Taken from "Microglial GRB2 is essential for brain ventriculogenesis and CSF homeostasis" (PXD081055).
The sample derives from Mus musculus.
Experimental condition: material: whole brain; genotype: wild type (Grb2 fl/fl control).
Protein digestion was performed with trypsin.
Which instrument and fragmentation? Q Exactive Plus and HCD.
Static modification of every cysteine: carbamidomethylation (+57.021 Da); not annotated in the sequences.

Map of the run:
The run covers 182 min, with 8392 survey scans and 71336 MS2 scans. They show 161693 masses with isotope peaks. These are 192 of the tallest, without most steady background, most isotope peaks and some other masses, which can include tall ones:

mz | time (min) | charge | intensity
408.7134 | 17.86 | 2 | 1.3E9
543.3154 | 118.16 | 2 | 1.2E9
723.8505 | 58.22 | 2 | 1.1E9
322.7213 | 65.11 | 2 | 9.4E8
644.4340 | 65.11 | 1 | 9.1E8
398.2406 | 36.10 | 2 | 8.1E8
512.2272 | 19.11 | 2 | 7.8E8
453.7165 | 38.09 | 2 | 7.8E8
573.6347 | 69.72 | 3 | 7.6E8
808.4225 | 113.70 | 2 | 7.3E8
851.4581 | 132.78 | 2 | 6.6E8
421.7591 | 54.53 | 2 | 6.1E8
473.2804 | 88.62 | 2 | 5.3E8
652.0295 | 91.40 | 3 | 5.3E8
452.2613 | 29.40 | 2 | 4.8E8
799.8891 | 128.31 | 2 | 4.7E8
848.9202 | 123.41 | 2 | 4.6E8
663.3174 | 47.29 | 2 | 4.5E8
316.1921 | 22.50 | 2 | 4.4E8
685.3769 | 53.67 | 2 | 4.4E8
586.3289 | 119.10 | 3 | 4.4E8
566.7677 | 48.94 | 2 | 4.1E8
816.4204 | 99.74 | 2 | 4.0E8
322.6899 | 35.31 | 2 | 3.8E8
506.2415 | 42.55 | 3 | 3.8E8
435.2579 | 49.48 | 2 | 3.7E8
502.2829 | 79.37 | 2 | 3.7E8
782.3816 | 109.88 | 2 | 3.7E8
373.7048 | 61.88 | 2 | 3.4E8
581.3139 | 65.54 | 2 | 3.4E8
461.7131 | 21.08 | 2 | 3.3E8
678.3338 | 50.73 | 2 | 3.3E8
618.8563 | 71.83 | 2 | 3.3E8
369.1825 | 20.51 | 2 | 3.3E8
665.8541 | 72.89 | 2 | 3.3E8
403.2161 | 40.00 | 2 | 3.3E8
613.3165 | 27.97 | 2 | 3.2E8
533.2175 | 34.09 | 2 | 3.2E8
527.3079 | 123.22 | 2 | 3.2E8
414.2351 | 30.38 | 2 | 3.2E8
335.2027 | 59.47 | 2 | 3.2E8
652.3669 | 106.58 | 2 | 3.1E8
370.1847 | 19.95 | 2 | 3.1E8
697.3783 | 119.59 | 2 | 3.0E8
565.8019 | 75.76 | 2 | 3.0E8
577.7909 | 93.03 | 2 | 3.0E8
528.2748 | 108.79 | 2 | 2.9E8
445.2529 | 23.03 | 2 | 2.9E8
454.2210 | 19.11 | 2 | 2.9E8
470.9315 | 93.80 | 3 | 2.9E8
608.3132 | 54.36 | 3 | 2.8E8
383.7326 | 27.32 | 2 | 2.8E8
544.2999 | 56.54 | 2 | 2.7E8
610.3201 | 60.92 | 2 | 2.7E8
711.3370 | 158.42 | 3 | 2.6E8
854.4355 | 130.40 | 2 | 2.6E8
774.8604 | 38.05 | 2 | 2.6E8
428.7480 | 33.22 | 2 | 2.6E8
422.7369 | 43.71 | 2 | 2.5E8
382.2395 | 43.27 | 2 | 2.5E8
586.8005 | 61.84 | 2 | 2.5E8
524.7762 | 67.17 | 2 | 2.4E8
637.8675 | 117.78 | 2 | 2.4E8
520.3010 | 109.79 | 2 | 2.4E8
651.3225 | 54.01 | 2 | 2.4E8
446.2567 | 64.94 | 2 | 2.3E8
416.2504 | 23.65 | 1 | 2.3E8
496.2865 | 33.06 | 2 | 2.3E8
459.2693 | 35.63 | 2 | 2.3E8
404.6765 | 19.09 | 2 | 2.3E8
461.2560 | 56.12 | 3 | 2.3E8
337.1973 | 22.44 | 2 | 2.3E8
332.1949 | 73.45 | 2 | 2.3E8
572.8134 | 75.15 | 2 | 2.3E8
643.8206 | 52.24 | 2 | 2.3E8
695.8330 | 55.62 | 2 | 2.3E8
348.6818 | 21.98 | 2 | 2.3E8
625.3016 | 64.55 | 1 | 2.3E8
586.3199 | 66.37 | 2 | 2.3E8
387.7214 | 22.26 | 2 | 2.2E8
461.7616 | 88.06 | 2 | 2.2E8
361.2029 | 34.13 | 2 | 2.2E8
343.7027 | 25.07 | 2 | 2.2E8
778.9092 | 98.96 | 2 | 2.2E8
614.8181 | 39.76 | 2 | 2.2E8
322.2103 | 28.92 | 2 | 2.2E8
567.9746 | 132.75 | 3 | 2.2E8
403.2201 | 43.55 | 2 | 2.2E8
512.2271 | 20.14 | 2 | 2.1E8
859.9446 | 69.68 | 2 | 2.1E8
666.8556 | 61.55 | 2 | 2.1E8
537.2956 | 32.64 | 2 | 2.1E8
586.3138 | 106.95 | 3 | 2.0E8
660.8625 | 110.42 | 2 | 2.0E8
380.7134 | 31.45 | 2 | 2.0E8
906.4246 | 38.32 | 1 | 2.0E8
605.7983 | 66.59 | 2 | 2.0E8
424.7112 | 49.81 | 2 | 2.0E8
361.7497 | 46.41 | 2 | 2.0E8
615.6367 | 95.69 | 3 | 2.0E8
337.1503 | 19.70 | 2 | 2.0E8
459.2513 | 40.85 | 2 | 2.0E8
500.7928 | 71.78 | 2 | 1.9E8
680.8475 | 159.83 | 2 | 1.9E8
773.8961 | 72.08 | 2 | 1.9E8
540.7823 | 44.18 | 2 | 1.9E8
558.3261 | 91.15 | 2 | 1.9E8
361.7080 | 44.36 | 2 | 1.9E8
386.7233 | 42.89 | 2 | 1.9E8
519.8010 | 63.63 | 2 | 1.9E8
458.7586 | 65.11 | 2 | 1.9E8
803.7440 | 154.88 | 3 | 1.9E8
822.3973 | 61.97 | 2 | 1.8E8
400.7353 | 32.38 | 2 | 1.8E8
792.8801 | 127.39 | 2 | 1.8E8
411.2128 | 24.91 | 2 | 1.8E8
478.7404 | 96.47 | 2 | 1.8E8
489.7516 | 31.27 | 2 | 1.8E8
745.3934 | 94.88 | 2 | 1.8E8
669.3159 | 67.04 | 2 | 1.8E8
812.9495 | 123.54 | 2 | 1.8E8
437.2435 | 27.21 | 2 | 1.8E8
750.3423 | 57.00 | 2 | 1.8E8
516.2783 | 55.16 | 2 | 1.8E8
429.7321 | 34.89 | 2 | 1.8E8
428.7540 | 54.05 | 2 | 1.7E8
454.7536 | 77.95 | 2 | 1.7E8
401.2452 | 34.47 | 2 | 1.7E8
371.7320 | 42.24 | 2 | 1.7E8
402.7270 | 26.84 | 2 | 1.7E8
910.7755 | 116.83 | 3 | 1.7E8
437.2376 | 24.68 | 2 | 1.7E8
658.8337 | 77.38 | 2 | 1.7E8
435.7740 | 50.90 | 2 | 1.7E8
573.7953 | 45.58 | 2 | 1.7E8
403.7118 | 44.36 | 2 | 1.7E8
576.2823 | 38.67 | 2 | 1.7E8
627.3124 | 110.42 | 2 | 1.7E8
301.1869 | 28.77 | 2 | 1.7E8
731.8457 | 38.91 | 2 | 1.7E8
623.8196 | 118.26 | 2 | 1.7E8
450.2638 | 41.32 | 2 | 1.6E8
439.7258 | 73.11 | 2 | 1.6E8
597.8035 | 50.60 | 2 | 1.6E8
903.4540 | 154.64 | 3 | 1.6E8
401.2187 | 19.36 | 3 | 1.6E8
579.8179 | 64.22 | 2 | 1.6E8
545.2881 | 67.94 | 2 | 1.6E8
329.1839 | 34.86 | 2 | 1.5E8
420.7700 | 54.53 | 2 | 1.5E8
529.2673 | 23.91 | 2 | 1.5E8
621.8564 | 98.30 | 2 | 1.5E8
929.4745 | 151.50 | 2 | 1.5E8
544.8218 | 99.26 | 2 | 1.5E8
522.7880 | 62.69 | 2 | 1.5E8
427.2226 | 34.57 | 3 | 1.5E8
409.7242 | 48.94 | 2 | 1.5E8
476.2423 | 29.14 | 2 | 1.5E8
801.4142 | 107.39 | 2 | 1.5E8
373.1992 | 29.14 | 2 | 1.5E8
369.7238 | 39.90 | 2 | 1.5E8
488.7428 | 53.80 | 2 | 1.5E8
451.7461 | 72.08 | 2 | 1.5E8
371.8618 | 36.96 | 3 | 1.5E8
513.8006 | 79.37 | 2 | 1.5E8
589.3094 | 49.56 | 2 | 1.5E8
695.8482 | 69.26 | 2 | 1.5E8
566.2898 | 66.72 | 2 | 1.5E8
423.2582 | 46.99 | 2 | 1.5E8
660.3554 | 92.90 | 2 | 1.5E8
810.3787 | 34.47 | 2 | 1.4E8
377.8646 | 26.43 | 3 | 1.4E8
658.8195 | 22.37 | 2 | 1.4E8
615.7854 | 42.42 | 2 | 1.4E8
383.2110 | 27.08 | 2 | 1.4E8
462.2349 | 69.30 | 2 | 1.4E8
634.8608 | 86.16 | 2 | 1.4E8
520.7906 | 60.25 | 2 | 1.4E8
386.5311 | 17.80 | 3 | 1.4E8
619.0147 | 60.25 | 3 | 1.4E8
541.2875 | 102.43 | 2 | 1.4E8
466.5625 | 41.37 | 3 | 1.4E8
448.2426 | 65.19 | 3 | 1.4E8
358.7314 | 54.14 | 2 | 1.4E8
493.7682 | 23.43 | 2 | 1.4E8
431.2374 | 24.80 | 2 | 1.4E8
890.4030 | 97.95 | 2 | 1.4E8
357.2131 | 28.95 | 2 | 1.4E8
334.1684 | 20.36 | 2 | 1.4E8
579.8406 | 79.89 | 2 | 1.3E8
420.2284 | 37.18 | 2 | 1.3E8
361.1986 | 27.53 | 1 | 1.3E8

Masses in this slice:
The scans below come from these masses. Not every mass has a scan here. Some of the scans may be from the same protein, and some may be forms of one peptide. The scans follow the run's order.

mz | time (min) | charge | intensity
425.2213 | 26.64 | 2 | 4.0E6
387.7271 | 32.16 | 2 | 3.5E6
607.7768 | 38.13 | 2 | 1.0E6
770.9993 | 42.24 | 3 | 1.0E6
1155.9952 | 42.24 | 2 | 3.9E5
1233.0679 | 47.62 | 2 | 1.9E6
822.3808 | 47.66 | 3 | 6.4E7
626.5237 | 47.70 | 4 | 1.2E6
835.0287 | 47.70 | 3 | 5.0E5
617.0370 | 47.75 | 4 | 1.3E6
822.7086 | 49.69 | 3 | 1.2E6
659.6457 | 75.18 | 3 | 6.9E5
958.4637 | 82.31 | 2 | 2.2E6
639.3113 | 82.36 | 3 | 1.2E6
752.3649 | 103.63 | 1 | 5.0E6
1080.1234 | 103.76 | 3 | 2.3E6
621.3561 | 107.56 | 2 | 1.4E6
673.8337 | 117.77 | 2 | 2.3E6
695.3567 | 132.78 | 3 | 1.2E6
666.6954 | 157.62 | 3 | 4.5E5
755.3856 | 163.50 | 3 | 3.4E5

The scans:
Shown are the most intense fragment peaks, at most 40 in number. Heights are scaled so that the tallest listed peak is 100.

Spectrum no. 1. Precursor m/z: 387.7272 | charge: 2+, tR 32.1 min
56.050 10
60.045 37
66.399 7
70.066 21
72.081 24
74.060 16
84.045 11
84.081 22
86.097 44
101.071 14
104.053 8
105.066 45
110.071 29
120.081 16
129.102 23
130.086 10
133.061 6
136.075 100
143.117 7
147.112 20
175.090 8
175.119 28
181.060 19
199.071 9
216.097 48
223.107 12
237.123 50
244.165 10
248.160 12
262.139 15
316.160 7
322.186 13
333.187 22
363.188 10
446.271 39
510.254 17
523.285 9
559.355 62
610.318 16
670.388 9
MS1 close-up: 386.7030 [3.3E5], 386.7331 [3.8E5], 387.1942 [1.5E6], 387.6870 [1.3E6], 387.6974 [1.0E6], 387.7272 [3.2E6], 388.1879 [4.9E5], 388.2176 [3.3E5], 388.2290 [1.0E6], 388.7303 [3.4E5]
Ranked matches:
1. SQLLTGR 0.60
2. SQLLSAR 0.15
3. another sequence or form 0.25
Source protein: Arylsulfatase B (Arsb, P50429) (or a close relative), if the peptide is right
Annotation (best match): 559.355 y5, 216.097 b2, 86.097 immonium L/I, 446.271 y4, 60.045 a1, 175.119 y1, 333.187 y3, 74.060 immonium T, 101.071 immonium Q, 84.045 immonium Q-NH3, 199.071 b2-NH3, 670.388 y6-NH3, 316.160 y3-NH3

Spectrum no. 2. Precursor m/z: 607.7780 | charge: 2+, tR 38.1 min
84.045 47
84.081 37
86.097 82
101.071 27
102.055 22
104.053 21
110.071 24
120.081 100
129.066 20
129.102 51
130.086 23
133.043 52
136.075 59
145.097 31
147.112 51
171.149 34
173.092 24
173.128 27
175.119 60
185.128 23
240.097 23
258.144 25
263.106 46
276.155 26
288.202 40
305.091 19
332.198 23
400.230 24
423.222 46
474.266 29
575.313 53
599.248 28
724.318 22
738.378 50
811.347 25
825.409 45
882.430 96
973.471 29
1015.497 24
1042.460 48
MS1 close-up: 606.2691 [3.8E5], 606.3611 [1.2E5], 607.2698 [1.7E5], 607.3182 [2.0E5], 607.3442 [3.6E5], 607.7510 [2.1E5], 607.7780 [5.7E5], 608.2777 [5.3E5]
Ranked matches:
1. ATCGSYTGELR 0.99
Source protein: Synaptophysin (Syp, Q62277)
Annotation: 882.430 y8, 86.097 immonium L/I, 175.119 y1, 136.075 immonium Y, 575.313 y5, 133.043 immonium C(cam), 738.378 y6, 1042.460 y9, 84.045 immonium E-H2O, 825.409 y7, 288.202 y2, 145.097 a2, 474.266 y4, 173.092 b2, 102.055 immonium E, 305.091 int. CGS

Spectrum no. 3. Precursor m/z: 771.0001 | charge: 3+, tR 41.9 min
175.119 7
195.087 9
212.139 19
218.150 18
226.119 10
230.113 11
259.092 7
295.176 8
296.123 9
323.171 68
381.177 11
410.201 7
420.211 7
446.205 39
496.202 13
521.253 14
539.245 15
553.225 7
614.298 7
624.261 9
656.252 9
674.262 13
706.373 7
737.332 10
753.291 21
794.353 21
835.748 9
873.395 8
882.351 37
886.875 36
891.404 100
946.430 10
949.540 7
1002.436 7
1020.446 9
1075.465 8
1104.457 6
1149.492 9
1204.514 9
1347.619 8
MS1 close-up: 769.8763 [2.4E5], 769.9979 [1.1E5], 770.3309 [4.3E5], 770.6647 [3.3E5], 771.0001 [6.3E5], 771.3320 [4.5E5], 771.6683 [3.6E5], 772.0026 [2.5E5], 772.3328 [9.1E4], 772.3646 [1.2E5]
Ranked matches:
1. ESPPQPPADDGAEEPGSETSDAK 0.90
Source protein: Microtubule-associated protein tau (Mapt, P10637)
Annotation: 891.404 y9, 323.171 int. PPQ, 446.205 y9++, 886.875 y18++, 794.353 y8, 218.150 y2, 539.245 b5, 521.253 y5, 496.202 int. PPADD, 381.177 int. PPAD, 737.332 y7, 226.119 int. PQ, 1020.446 y10, 296.123 b3-H2O, 1149.492 y11, 873.395 y9-H2O, 259.092 int. EE, 420.211 y4, 1002.436 y10-H2O, 553.225 int. PPADDG, 410.201 int. SPPQ

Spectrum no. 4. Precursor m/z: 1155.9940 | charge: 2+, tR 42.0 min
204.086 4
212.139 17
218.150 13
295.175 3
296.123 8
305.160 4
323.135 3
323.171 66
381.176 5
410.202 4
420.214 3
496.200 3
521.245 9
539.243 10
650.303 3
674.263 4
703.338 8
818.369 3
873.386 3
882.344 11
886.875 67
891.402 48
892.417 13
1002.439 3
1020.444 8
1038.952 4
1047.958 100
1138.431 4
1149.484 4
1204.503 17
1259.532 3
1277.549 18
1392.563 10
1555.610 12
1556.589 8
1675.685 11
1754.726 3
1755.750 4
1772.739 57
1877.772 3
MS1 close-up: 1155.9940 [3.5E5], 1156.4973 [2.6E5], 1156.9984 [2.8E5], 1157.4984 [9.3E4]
The same neutral mass as scan 3, in a different charge state and at about the same time. Shared peaks include that scan's b5, y2, y4, y9, y10, y11 and y18++.
Ranked matches:
1. ESPPQPPADDGAEEPGSETSDAK 0.99
Source protein: Microtubule-associated protein tau (Mapt, P10637)
Annotation: 1047.958 y21++, 886.875 y18++, 323.171 int. PPQ, 1772.739 y18, 891.402 y9, 1277.549 y13, 218.150 y2, 1675.685 y17, 539.243 b5, 1392.563 y14, 1020.444 y10, 296.123 b3-H2O, 381.176 int. PPAD, 410.202 int. SPPQ, 1149.484 y11, 1038.952 y21-H2O++, 496.200 int. PPADD, 420.214 y4, 1754.726 y18-H2O, 873.386 y9-H2O, 1002.439 y10-H2O, 1259.532 y13-H2O, 650.303 y6

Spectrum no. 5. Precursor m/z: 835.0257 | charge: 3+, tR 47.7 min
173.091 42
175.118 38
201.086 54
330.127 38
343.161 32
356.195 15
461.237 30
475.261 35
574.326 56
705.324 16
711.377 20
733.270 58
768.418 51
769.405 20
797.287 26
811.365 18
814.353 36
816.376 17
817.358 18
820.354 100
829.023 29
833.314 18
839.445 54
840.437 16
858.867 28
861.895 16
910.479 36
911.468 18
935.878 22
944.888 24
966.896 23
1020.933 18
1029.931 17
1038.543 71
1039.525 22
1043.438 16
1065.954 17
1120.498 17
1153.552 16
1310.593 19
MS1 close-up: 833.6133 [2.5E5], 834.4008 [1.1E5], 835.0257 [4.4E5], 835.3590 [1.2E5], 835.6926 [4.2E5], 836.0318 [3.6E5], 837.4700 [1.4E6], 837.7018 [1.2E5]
Ranked matches:
1. AEEAGIGDTPNQEDQAAGHVTQAR with a calcium ion in place of two protons (+37.947 Da) (unlocalised) 0.90
Source protein: a variant or close relative of Microtubule-associated protein tau (Mapt, P10637)
Annotation: 1038.543 y10, 574.326 y5, 839.445 y8, 201.086 b2, 768.418 y7, 173.091 a2, 175.118 y1, 330.127 b3, 910.479 y9, 475.261 y4, 829.023 prec-H2O+++, 966.896 y18++, 711.377 y6, 1153.552 y11, 861.895 y16++, 1043.438 y20-NH3++, 356.195 y6++

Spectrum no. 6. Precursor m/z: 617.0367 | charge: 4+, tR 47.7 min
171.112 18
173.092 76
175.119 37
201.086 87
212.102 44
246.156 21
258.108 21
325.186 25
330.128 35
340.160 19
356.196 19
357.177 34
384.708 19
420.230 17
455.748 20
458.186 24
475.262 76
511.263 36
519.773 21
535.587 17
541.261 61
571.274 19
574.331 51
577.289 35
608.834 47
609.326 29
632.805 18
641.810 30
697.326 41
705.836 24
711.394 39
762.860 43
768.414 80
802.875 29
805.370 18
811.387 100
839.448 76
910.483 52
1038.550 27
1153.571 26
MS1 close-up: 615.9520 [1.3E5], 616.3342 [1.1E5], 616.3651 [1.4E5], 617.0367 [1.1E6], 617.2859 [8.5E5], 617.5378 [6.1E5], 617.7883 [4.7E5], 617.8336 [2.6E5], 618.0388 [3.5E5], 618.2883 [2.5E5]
Against scan 5, this peptide measures about 37.94 Da lighter. Shared peaks include that scan's y4, y5, y6++, y7, y8, y9, y10 and y11.
Ranked matches:
1. AEEAGIGDTPNQEDQAAGHVTQAR 0.99
Source protein: a variant or close relative of Microtubule-associated protein tau (Mapt, P10637)
Annotation: 811.387 y15++, 201.086 b2, 768.414 y7, 173.092 a2, 475.262 y4, 839.448 y8, 541.261 y15+++, 910.483 y9, 574.331 y5, 212.102 int. PN, 762.860 y14++, 697.326 y13-NH3++, 711.394 y6, 175.119 y1, 511.263 y10-NH3++, 577.289 y11++, 330.128 b3, 641.810 y12++, 802.875 y15-NH3++, 1038.550 y10, 1153.571 y11, 705.836 y13++, 458.186 b5, 258.108 int. QE, 519.773 y10++, 246.156 y2, 455.748 y9++, 384.708 y7++, 356.196 y6++, 340.160 int. PNQ, 571.274 b6, 632.805 y12-H2O++, 171.112 int. GI, 420.230 y8++

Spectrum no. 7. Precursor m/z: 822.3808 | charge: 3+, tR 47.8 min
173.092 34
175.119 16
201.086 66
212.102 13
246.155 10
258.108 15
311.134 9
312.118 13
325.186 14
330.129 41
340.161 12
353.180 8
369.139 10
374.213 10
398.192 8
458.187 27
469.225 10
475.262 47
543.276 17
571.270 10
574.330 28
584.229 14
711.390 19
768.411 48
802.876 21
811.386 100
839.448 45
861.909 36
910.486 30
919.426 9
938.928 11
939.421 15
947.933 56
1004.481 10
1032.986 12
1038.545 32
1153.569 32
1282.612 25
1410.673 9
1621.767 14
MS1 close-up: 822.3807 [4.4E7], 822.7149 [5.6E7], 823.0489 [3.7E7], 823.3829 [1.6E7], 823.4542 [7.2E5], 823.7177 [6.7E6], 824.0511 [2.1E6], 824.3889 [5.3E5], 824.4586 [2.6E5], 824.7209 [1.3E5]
The same neutral mass as scan 6, at another charge and at about the same time. Shared peaks include that scan's y5, y6, y7, y8, y9, y10, y11 and y15++.
Ranked matches:
1. AEEAGIGDTPNQEDQAAGHVTQAR 0.99
Source protein: a variant or close relative of Microtubule-associated protein tau (Mapt, P10637)
Annotation: 811.386 y15++, 201.086 b2, 947.933 y18++, 768.411 y7, 475.262 y4, 839.448 y8, 330.129 b3, 861.909 y16++, 173.092 a2, 1038.545 y10, 1153.569 y11, 910.486 y9, 574.330 y5, 458.187 b5, 1282.612 y12, 802.876 y15-NH3++, 711.390 y6, 543.276 a6, 175.119 y1, 939.421 y18-NH3++, 258.108 int. QE, 584.229 int. PNQED, 1621.767 y15, 212.102 int. PN, 312.118 b3-H2O, 1032.986 y20++, 340.161 int. PNQ, 938.928 y18-H2O++, 1004.481 y19++, 571.270 b6, 374.213 y3, 246.155 y2, 919.426 y17++, 1410.673 y13

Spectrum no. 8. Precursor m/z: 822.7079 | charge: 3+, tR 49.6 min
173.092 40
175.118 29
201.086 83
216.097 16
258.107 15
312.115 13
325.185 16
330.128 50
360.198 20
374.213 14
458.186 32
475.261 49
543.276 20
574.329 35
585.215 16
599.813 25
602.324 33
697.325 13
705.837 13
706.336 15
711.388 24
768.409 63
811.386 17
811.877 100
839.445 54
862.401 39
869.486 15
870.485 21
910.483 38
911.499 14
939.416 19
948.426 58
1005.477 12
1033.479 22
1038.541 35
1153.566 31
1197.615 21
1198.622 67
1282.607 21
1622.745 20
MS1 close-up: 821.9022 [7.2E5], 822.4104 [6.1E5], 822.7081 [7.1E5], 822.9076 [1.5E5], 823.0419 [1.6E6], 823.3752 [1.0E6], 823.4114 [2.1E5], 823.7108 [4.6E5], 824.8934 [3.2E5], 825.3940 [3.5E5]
Compared with scan 7, this peptide measures about 0.98 Da heavier. Shared peaks include scan 7's y5, y6, y7, y8, y9, y10, y11 and y12. Moved by the same mass, divided by the ion's charge: scan 7's y15 to 1622.745, y15++ to 811.877, y16++ to 862.401, y18++ to 948.426, y20++ to 1033.479.
Ranked matches:
1. AEEAGIGDTPN(+0.98)QEDQAAGHVTQAR 0.95
2. AEEAGIGDTPNQ(+0.98)EDQAAGHVTQAR 0.05
Source protein: a variant or close relative of Microtubule-associated protein tau (Mapt, P10637)
Annotation (best match): 811.877 y15++, 201.086 b2, 768.409 y7, 948.426 y18++, 839.445 y8, 330.128 b3, 475.261 y4, 173.092 a2, 862.401 y16++, 910.483 y9, 574.329 y5, 1038.541 y10, 458.186 b5, 1153.566 y11, 175.118 y1, 711.388 y6, 1033.479 y20++, 1282.607 y12, 1622.745 y15, 939.416 y18-H2O++, 585.215 int. PN(+0.98)QED, 258.107 int. QE, 706.336 y13++ isotope, 374.213 y3, 312.115 b3-H2O, 697.325 y13-NH3++, 705.837 y13++

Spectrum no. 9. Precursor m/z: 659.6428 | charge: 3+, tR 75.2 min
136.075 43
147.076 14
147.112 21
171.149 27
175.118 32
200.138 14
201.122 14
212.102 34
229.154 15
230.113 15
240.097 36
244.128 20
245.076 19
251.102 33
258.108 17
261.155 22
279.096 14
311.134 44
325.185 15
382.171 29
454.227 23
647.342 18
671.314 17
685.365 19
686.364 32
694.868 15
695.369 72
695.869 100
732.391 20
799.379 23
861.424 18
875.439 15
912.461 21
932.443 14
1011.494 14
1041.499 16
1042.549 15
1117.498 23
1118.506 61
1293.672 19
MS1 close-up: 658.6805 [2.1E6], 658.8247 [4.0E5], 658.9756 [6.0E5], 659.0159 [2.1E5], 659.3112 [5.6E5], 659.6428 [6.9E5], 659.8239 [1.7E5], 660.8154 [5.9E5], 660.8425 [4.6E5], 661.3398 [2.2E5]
Ranked matches:
1. EDLPNLESSEETEQINK picked at isotope +2 0.80
2. EDLPN(+0.98)LESSEETEQINK picked at isotope +1 0.05
3. another sequence or form 0.15
Source protein: Vacuolar protein sorting-associated protein 35 (Vps35, Q9EQH3)
Annotation (best match): 261.155 y2, 147.112 y1, 732.391 y6, 244.128 y2-NH3, 245.076 b2, 861.424 y7

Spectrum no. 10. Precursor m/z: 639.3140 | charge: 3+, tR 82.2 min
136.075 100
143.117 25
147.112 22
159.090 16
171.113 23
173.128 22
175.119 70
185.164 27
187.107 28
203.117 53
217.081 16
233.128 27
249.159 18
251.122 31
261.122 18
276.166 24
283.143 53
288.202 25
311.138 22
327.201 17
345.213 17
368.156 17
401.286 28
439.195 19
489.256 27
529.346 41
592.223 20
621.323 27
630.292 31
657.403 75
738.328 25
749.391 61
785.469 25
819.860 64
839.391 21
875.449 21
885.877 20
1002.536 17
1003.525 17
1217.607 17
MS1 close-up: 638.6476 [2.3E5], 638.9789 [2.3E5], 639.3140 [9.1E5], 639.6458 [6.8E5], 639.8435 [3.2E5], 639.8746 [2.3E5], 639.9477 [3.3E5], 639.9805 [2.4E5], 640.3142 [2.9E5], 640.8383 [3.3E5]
Ranked matches:
1. FYQPYSEDTQQQIIR 0.99
Source protein: AP-3 complex subunit sigma-1 (Ap3s1, Q9DCR2)
Annotation: 136.075 immonium Y, 657.403 y5, 175.119 y1, 283.143 a2, 529.346 y4, 401.286 y3, 288.202 y2, 311.138 b2, 592.223 int. PYSED, 439.195 b3, 1217.607 y10

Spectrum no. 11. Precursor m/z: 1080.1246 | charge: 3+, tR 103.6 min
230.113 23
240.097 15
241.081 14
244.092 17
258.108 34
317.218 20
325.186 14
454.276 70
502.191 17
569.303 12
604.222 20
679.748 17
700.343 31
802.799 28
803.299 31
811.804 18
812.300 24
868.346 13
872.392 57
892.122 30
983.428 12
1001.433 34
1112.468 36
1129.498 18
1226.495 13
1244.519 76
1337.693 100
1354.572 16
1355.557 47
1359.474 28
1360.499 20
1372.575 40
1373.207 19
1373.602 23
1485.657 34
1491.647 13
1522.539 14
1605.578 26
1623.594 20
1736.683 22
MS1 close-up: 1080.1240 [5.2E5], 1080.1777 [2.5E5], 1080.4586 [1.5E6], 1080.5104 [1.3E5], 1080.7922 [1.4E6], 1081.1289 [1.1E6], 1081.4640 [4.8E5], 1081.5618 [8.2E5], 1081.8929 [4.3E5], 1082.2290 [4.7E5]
Ranked matches:
1. QEFDTMEDHAGDYTLLQDQEGDMDHGLK 0.90
Source protein: Microtubule-associated protein tau (Mapt, P10637)
Annotation: 1244.519 y11, 454.276 y4, 872.392 y8, 1355.557 y12-NH3, 1372.575 y12, 1112.468 y10-NH3, 1485.657 y13, 1001.433 y9, 258.108 b2, 700.343 y6, 1359.474 b12-NH3, 812.300 b14-NH3++, 230.113 a2, 1736.683 b15-NH3, 317.218 y3, 604.222 b5-NH3, 1623.594 b14-NH3, 811.804 b14-H2O++, 1129.498 y10, 502.191 b4-H2O, 679.748 b12-H2O++, 244.092 int. QD, 1354.572 y12-H2O, 240.097 b2-H2O, 241.081 b2-NH3, 1522.539 b13-NH3, 868.346 b15-H2O++, 569.303 y5, 983.428 y9-H2O

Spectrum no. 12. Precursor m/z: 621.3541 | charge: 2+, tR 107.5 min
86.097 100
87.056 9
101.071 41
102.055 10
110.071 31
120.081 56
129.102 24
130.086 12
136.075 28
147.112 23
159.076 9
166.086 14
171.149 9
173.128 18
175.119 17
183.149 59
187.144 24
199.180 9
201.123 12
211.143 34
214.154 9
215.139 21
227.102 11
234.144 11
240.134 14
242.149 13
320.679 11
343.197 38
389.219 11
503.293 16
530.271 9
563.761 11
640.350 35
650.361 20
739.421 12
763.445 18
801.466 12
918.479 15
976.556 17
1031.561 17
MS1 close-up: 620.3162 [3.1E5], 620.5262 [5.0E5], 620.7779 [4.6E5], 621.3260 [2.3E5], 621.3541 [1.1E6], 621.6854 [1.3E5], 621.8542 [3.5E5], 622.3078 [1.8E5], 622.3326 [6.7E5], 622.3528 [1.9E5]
Ranked matches:
1. PLIDIETEALK 0.60
2. another sequence or form 0.40
Source protein: Lipoamide acyltransferase component of branched-chain alpha-keto acid dehydrogenase complex, mitochondrial (Dbt, P53395), if the peptide is right
Annotation: 86.097 immonium L/I, 183.149 a2, 211.143 b2, 129.102 y1-H2O, 147.112 y1, 1031.561 y9, 918.479 y8, 130.086 y1-NH3, 102.055 immonium E

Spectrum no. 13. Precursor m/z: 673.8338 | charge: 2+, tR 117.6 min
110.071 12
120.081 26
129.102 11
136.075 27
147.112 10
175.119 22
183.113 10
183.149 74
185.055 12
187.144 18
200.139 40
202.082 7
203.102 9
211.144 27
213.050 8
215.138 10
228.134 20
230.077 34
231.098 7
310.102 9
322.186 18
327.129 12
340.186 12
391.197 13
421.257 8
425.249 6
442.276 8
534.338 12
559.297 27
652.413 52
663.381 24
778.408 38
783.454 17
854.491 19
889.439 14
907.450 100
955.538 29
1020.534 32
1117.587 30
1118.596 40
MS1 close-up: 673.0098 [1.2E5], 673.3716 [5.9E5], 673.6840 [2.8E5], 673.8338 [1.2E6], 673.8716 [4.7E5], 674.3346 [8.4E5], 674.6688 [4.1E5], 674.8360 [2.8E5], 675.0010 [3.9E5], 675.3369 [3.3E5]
Ranked matches:
1. DNPIEDELVFR 0.99
Source protein: Tripartite motif-containing protein 3 (Trim3, Q9R1R2)
Annotation: 907.450 y7, 183.149 int. PI-CO, 1118.596 y9 isotope, 778.408 y6, 230.077 b2, 1020.534 y8, 1117.587 y9, 559.297 y9++, 211.144 int. PI, 120.081 immonium F, 663.381 y5, 175.119 y1, 322.186 y2, 889.439 y7-H2O, 340.186 int. PIE, 534.338 y4, 327.129 b3, 310.102 b3-NH3, 213.050 b2-NH3, 421.257 y3, 202.082 a2

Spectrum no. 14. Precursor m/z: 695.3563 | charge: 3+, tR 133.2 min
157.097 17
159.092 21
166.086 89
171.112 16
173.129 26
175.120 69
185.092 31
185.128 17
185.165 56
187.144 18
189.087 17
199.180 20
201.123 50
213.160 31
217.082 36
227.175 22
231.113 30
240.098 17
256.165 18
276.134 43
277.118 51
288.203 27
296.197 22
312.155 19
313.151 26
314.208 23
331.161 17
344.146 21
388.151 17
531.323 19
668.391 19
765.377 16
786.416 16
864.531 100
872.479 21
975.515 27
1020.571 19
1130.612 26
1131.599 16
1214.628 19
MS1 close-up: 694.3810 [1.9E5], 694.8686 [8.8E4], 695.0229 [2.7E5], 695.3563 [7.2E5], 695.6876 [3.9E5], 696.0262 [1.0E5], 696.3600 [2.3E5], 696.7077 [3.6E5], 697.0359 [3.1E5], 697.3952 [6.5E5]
Ranked matches:
1. VLADDLGWNDLGFHGSVIR 0.90
Source protein: Arylsulfatase B (Arsb, P50429)
Annotation: 175.120 y1, 185.165 a2, 213.160 b2, 288.203 y2, 159.092 immonium W, 872.479 y8, 344.146 int. DDL, 531.323 y5, 1214.628 y11, 668.391 y6

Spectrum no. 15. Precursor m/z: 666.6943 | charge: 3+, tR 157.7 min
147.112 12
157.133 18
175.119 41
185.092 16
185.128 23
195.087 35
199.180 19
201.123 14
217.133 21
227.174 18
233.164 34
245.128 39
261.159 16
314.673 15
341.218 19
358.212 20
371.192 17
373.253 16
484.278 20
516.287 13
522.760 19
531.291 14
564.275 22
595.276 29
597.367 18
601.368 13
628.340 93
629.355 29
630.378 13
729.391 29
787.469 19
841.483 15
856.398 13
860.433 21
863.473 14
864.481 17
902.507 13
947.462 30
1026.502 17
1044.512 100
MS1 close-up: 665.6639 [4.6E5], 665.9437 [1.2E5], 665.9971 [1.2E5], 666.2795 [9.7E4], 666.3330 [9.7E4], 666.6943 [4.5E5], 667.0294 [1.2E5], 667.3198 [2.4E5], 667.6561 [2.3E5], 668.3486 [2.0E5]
Ranked matches:
1. LAADLLPFIPSMTPGEVAR 0.99
Source protein: FAST kinase domain-containing protein 4 (Tbrg4, Q91YM4)
Annotation: 1044.512 y10, 628.340 y6, 175.119 y1, 245.128 int. PF, 233.164 int. FI-CO, 947.462 y9, 729.391 y7, 185.128 b2, 217.133 int. PF-CO, 860.433 y8, 484.278 b5, 358.212 int. LPF, 522.760 y10++, 199.180 int. LL-CO, 157.133 a2, 597.367 b6, 227.174 int. LL, 371.192 b4, 1026.502 y10-H2O, 261.159 int. FI, 185.092 int. PS, 841.483 b8, 314.673 y6++, 531.291 y5

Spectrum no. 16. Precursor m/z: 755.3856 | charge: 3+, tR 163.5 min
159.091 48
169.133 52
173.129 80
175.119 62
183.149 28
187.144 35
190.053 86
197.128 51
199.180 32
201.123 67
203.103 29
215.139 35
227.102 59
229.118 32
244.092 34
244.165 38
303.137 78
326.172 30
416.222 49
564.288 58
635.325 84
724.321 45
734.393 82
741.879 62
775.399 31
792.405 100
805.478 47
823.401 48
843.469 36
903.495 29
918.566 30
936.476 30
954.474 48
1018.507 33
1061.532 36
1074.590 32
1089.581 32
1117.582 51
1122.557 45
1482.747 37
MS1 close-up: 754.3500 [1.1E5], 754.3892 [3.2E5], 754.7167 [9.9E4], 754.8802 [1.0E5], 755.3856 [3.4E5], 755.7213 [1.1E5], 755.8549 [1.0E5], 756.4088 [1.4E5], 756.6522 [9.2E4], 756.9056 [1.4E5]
Ranked matches:
1. (+42.01)-M(+15.99)LLLADM(+15.99)DVVNQLVAGGQFR 0.90
Source protein: Synaptophysin (Syp, Q62277)
Annotation: 190.053 b1, 635.325 y6, 734.393 y7, 303.137 b2, 175.119 y1, 564.288 y5, 416.222 b3, 1089.581 y10, 775.399 y14++

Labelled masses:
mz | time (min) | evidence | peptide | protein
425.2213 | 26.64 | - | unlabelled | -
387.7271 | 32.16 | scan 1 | SQLLTGR (uncertain) | Arsb (or a close relative), if the peptide is right
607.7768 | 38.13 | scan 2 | ATCGSYTGELR | Syp
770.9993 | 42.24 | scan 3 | ESPPQPPADDGAEEPGSETSDAK | Mapt
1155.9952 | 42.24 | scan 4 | ESPPQPPADDGAEEPGSETSDAK | Mapt
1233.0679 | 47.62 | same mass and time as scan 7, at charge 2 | AEEAGIGDTPNQEDQAAGHVTQAR | a variant or close relative of Mapt
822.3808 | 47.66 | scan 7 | AEEAGIGDTPNQEDQAAGHVTQAR | a variant or close relative of Mapt
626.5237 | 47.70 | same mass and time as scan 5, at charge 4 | AEEAGIGDTPNQEDQAAGHVTQAR, carrying a calcium ion in place of two protons (+37.947 Da) at an undetermined site | a variant or close relative of Mapt
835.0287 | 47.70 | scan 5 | AEEAGIGDTPNQEDQAAGHVTQAR, carrying a calcium ion in place of two protons (+37.947 Da) at an undetermined site | a variant or close relative of Mapt
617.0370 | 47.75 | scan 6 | AEEAGIGDTPNQEDQAAGHVTQAR | a variant or close relative of Mapt
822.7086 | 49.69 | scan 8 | AEEAGIGDTPN(+0.98)QEDQAAGHVTQAR (site uncertain) | a variant or close relative of Mapt
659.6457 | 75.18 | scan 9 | EDLPNLESSEETEQINK picked at isotope +2 (uncertain) | Vps35
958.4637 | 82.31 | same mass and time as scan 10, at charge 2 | FYQPYSEDTQQQIIR | Ap3s1
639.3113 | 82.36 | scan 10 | FYQPYSEDTQQQIIR | Ap3s1
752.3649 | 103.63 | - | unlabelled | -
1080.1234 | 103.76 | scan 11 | QEFDTMEDHAGDYTLLQDQEGDMDHGLK | Mapt
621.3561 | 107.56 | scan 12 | PLIDIETEALK (uncertain) | Dbt, if the peptide is right
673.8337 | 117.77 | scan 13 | DNPIEDELVFR | Trim3
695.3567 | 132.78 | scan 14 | VLADDLGWNDLGFHGSVIR | Arsb
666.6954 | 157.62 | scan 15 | LAADLLPFIPSMTPGEVAR | Tbrg4
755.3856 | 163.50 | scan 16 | (+42.01)-M(+15.99)LLLADM(+15.99)DVVNQLVAGGQFR | Syp

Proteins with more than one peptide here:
- Scans 2 and 16: 2 peptides of Synaptophysin (Syp, Q62277). These scans cover residues 1-20 and 42-52 of its 314 residues.
- Scans 3, 4, 5, 6, 7, 8 and 11: 3 peptides of Microtubule-associated protein tau (Mapt, P10637) or of its close relatives.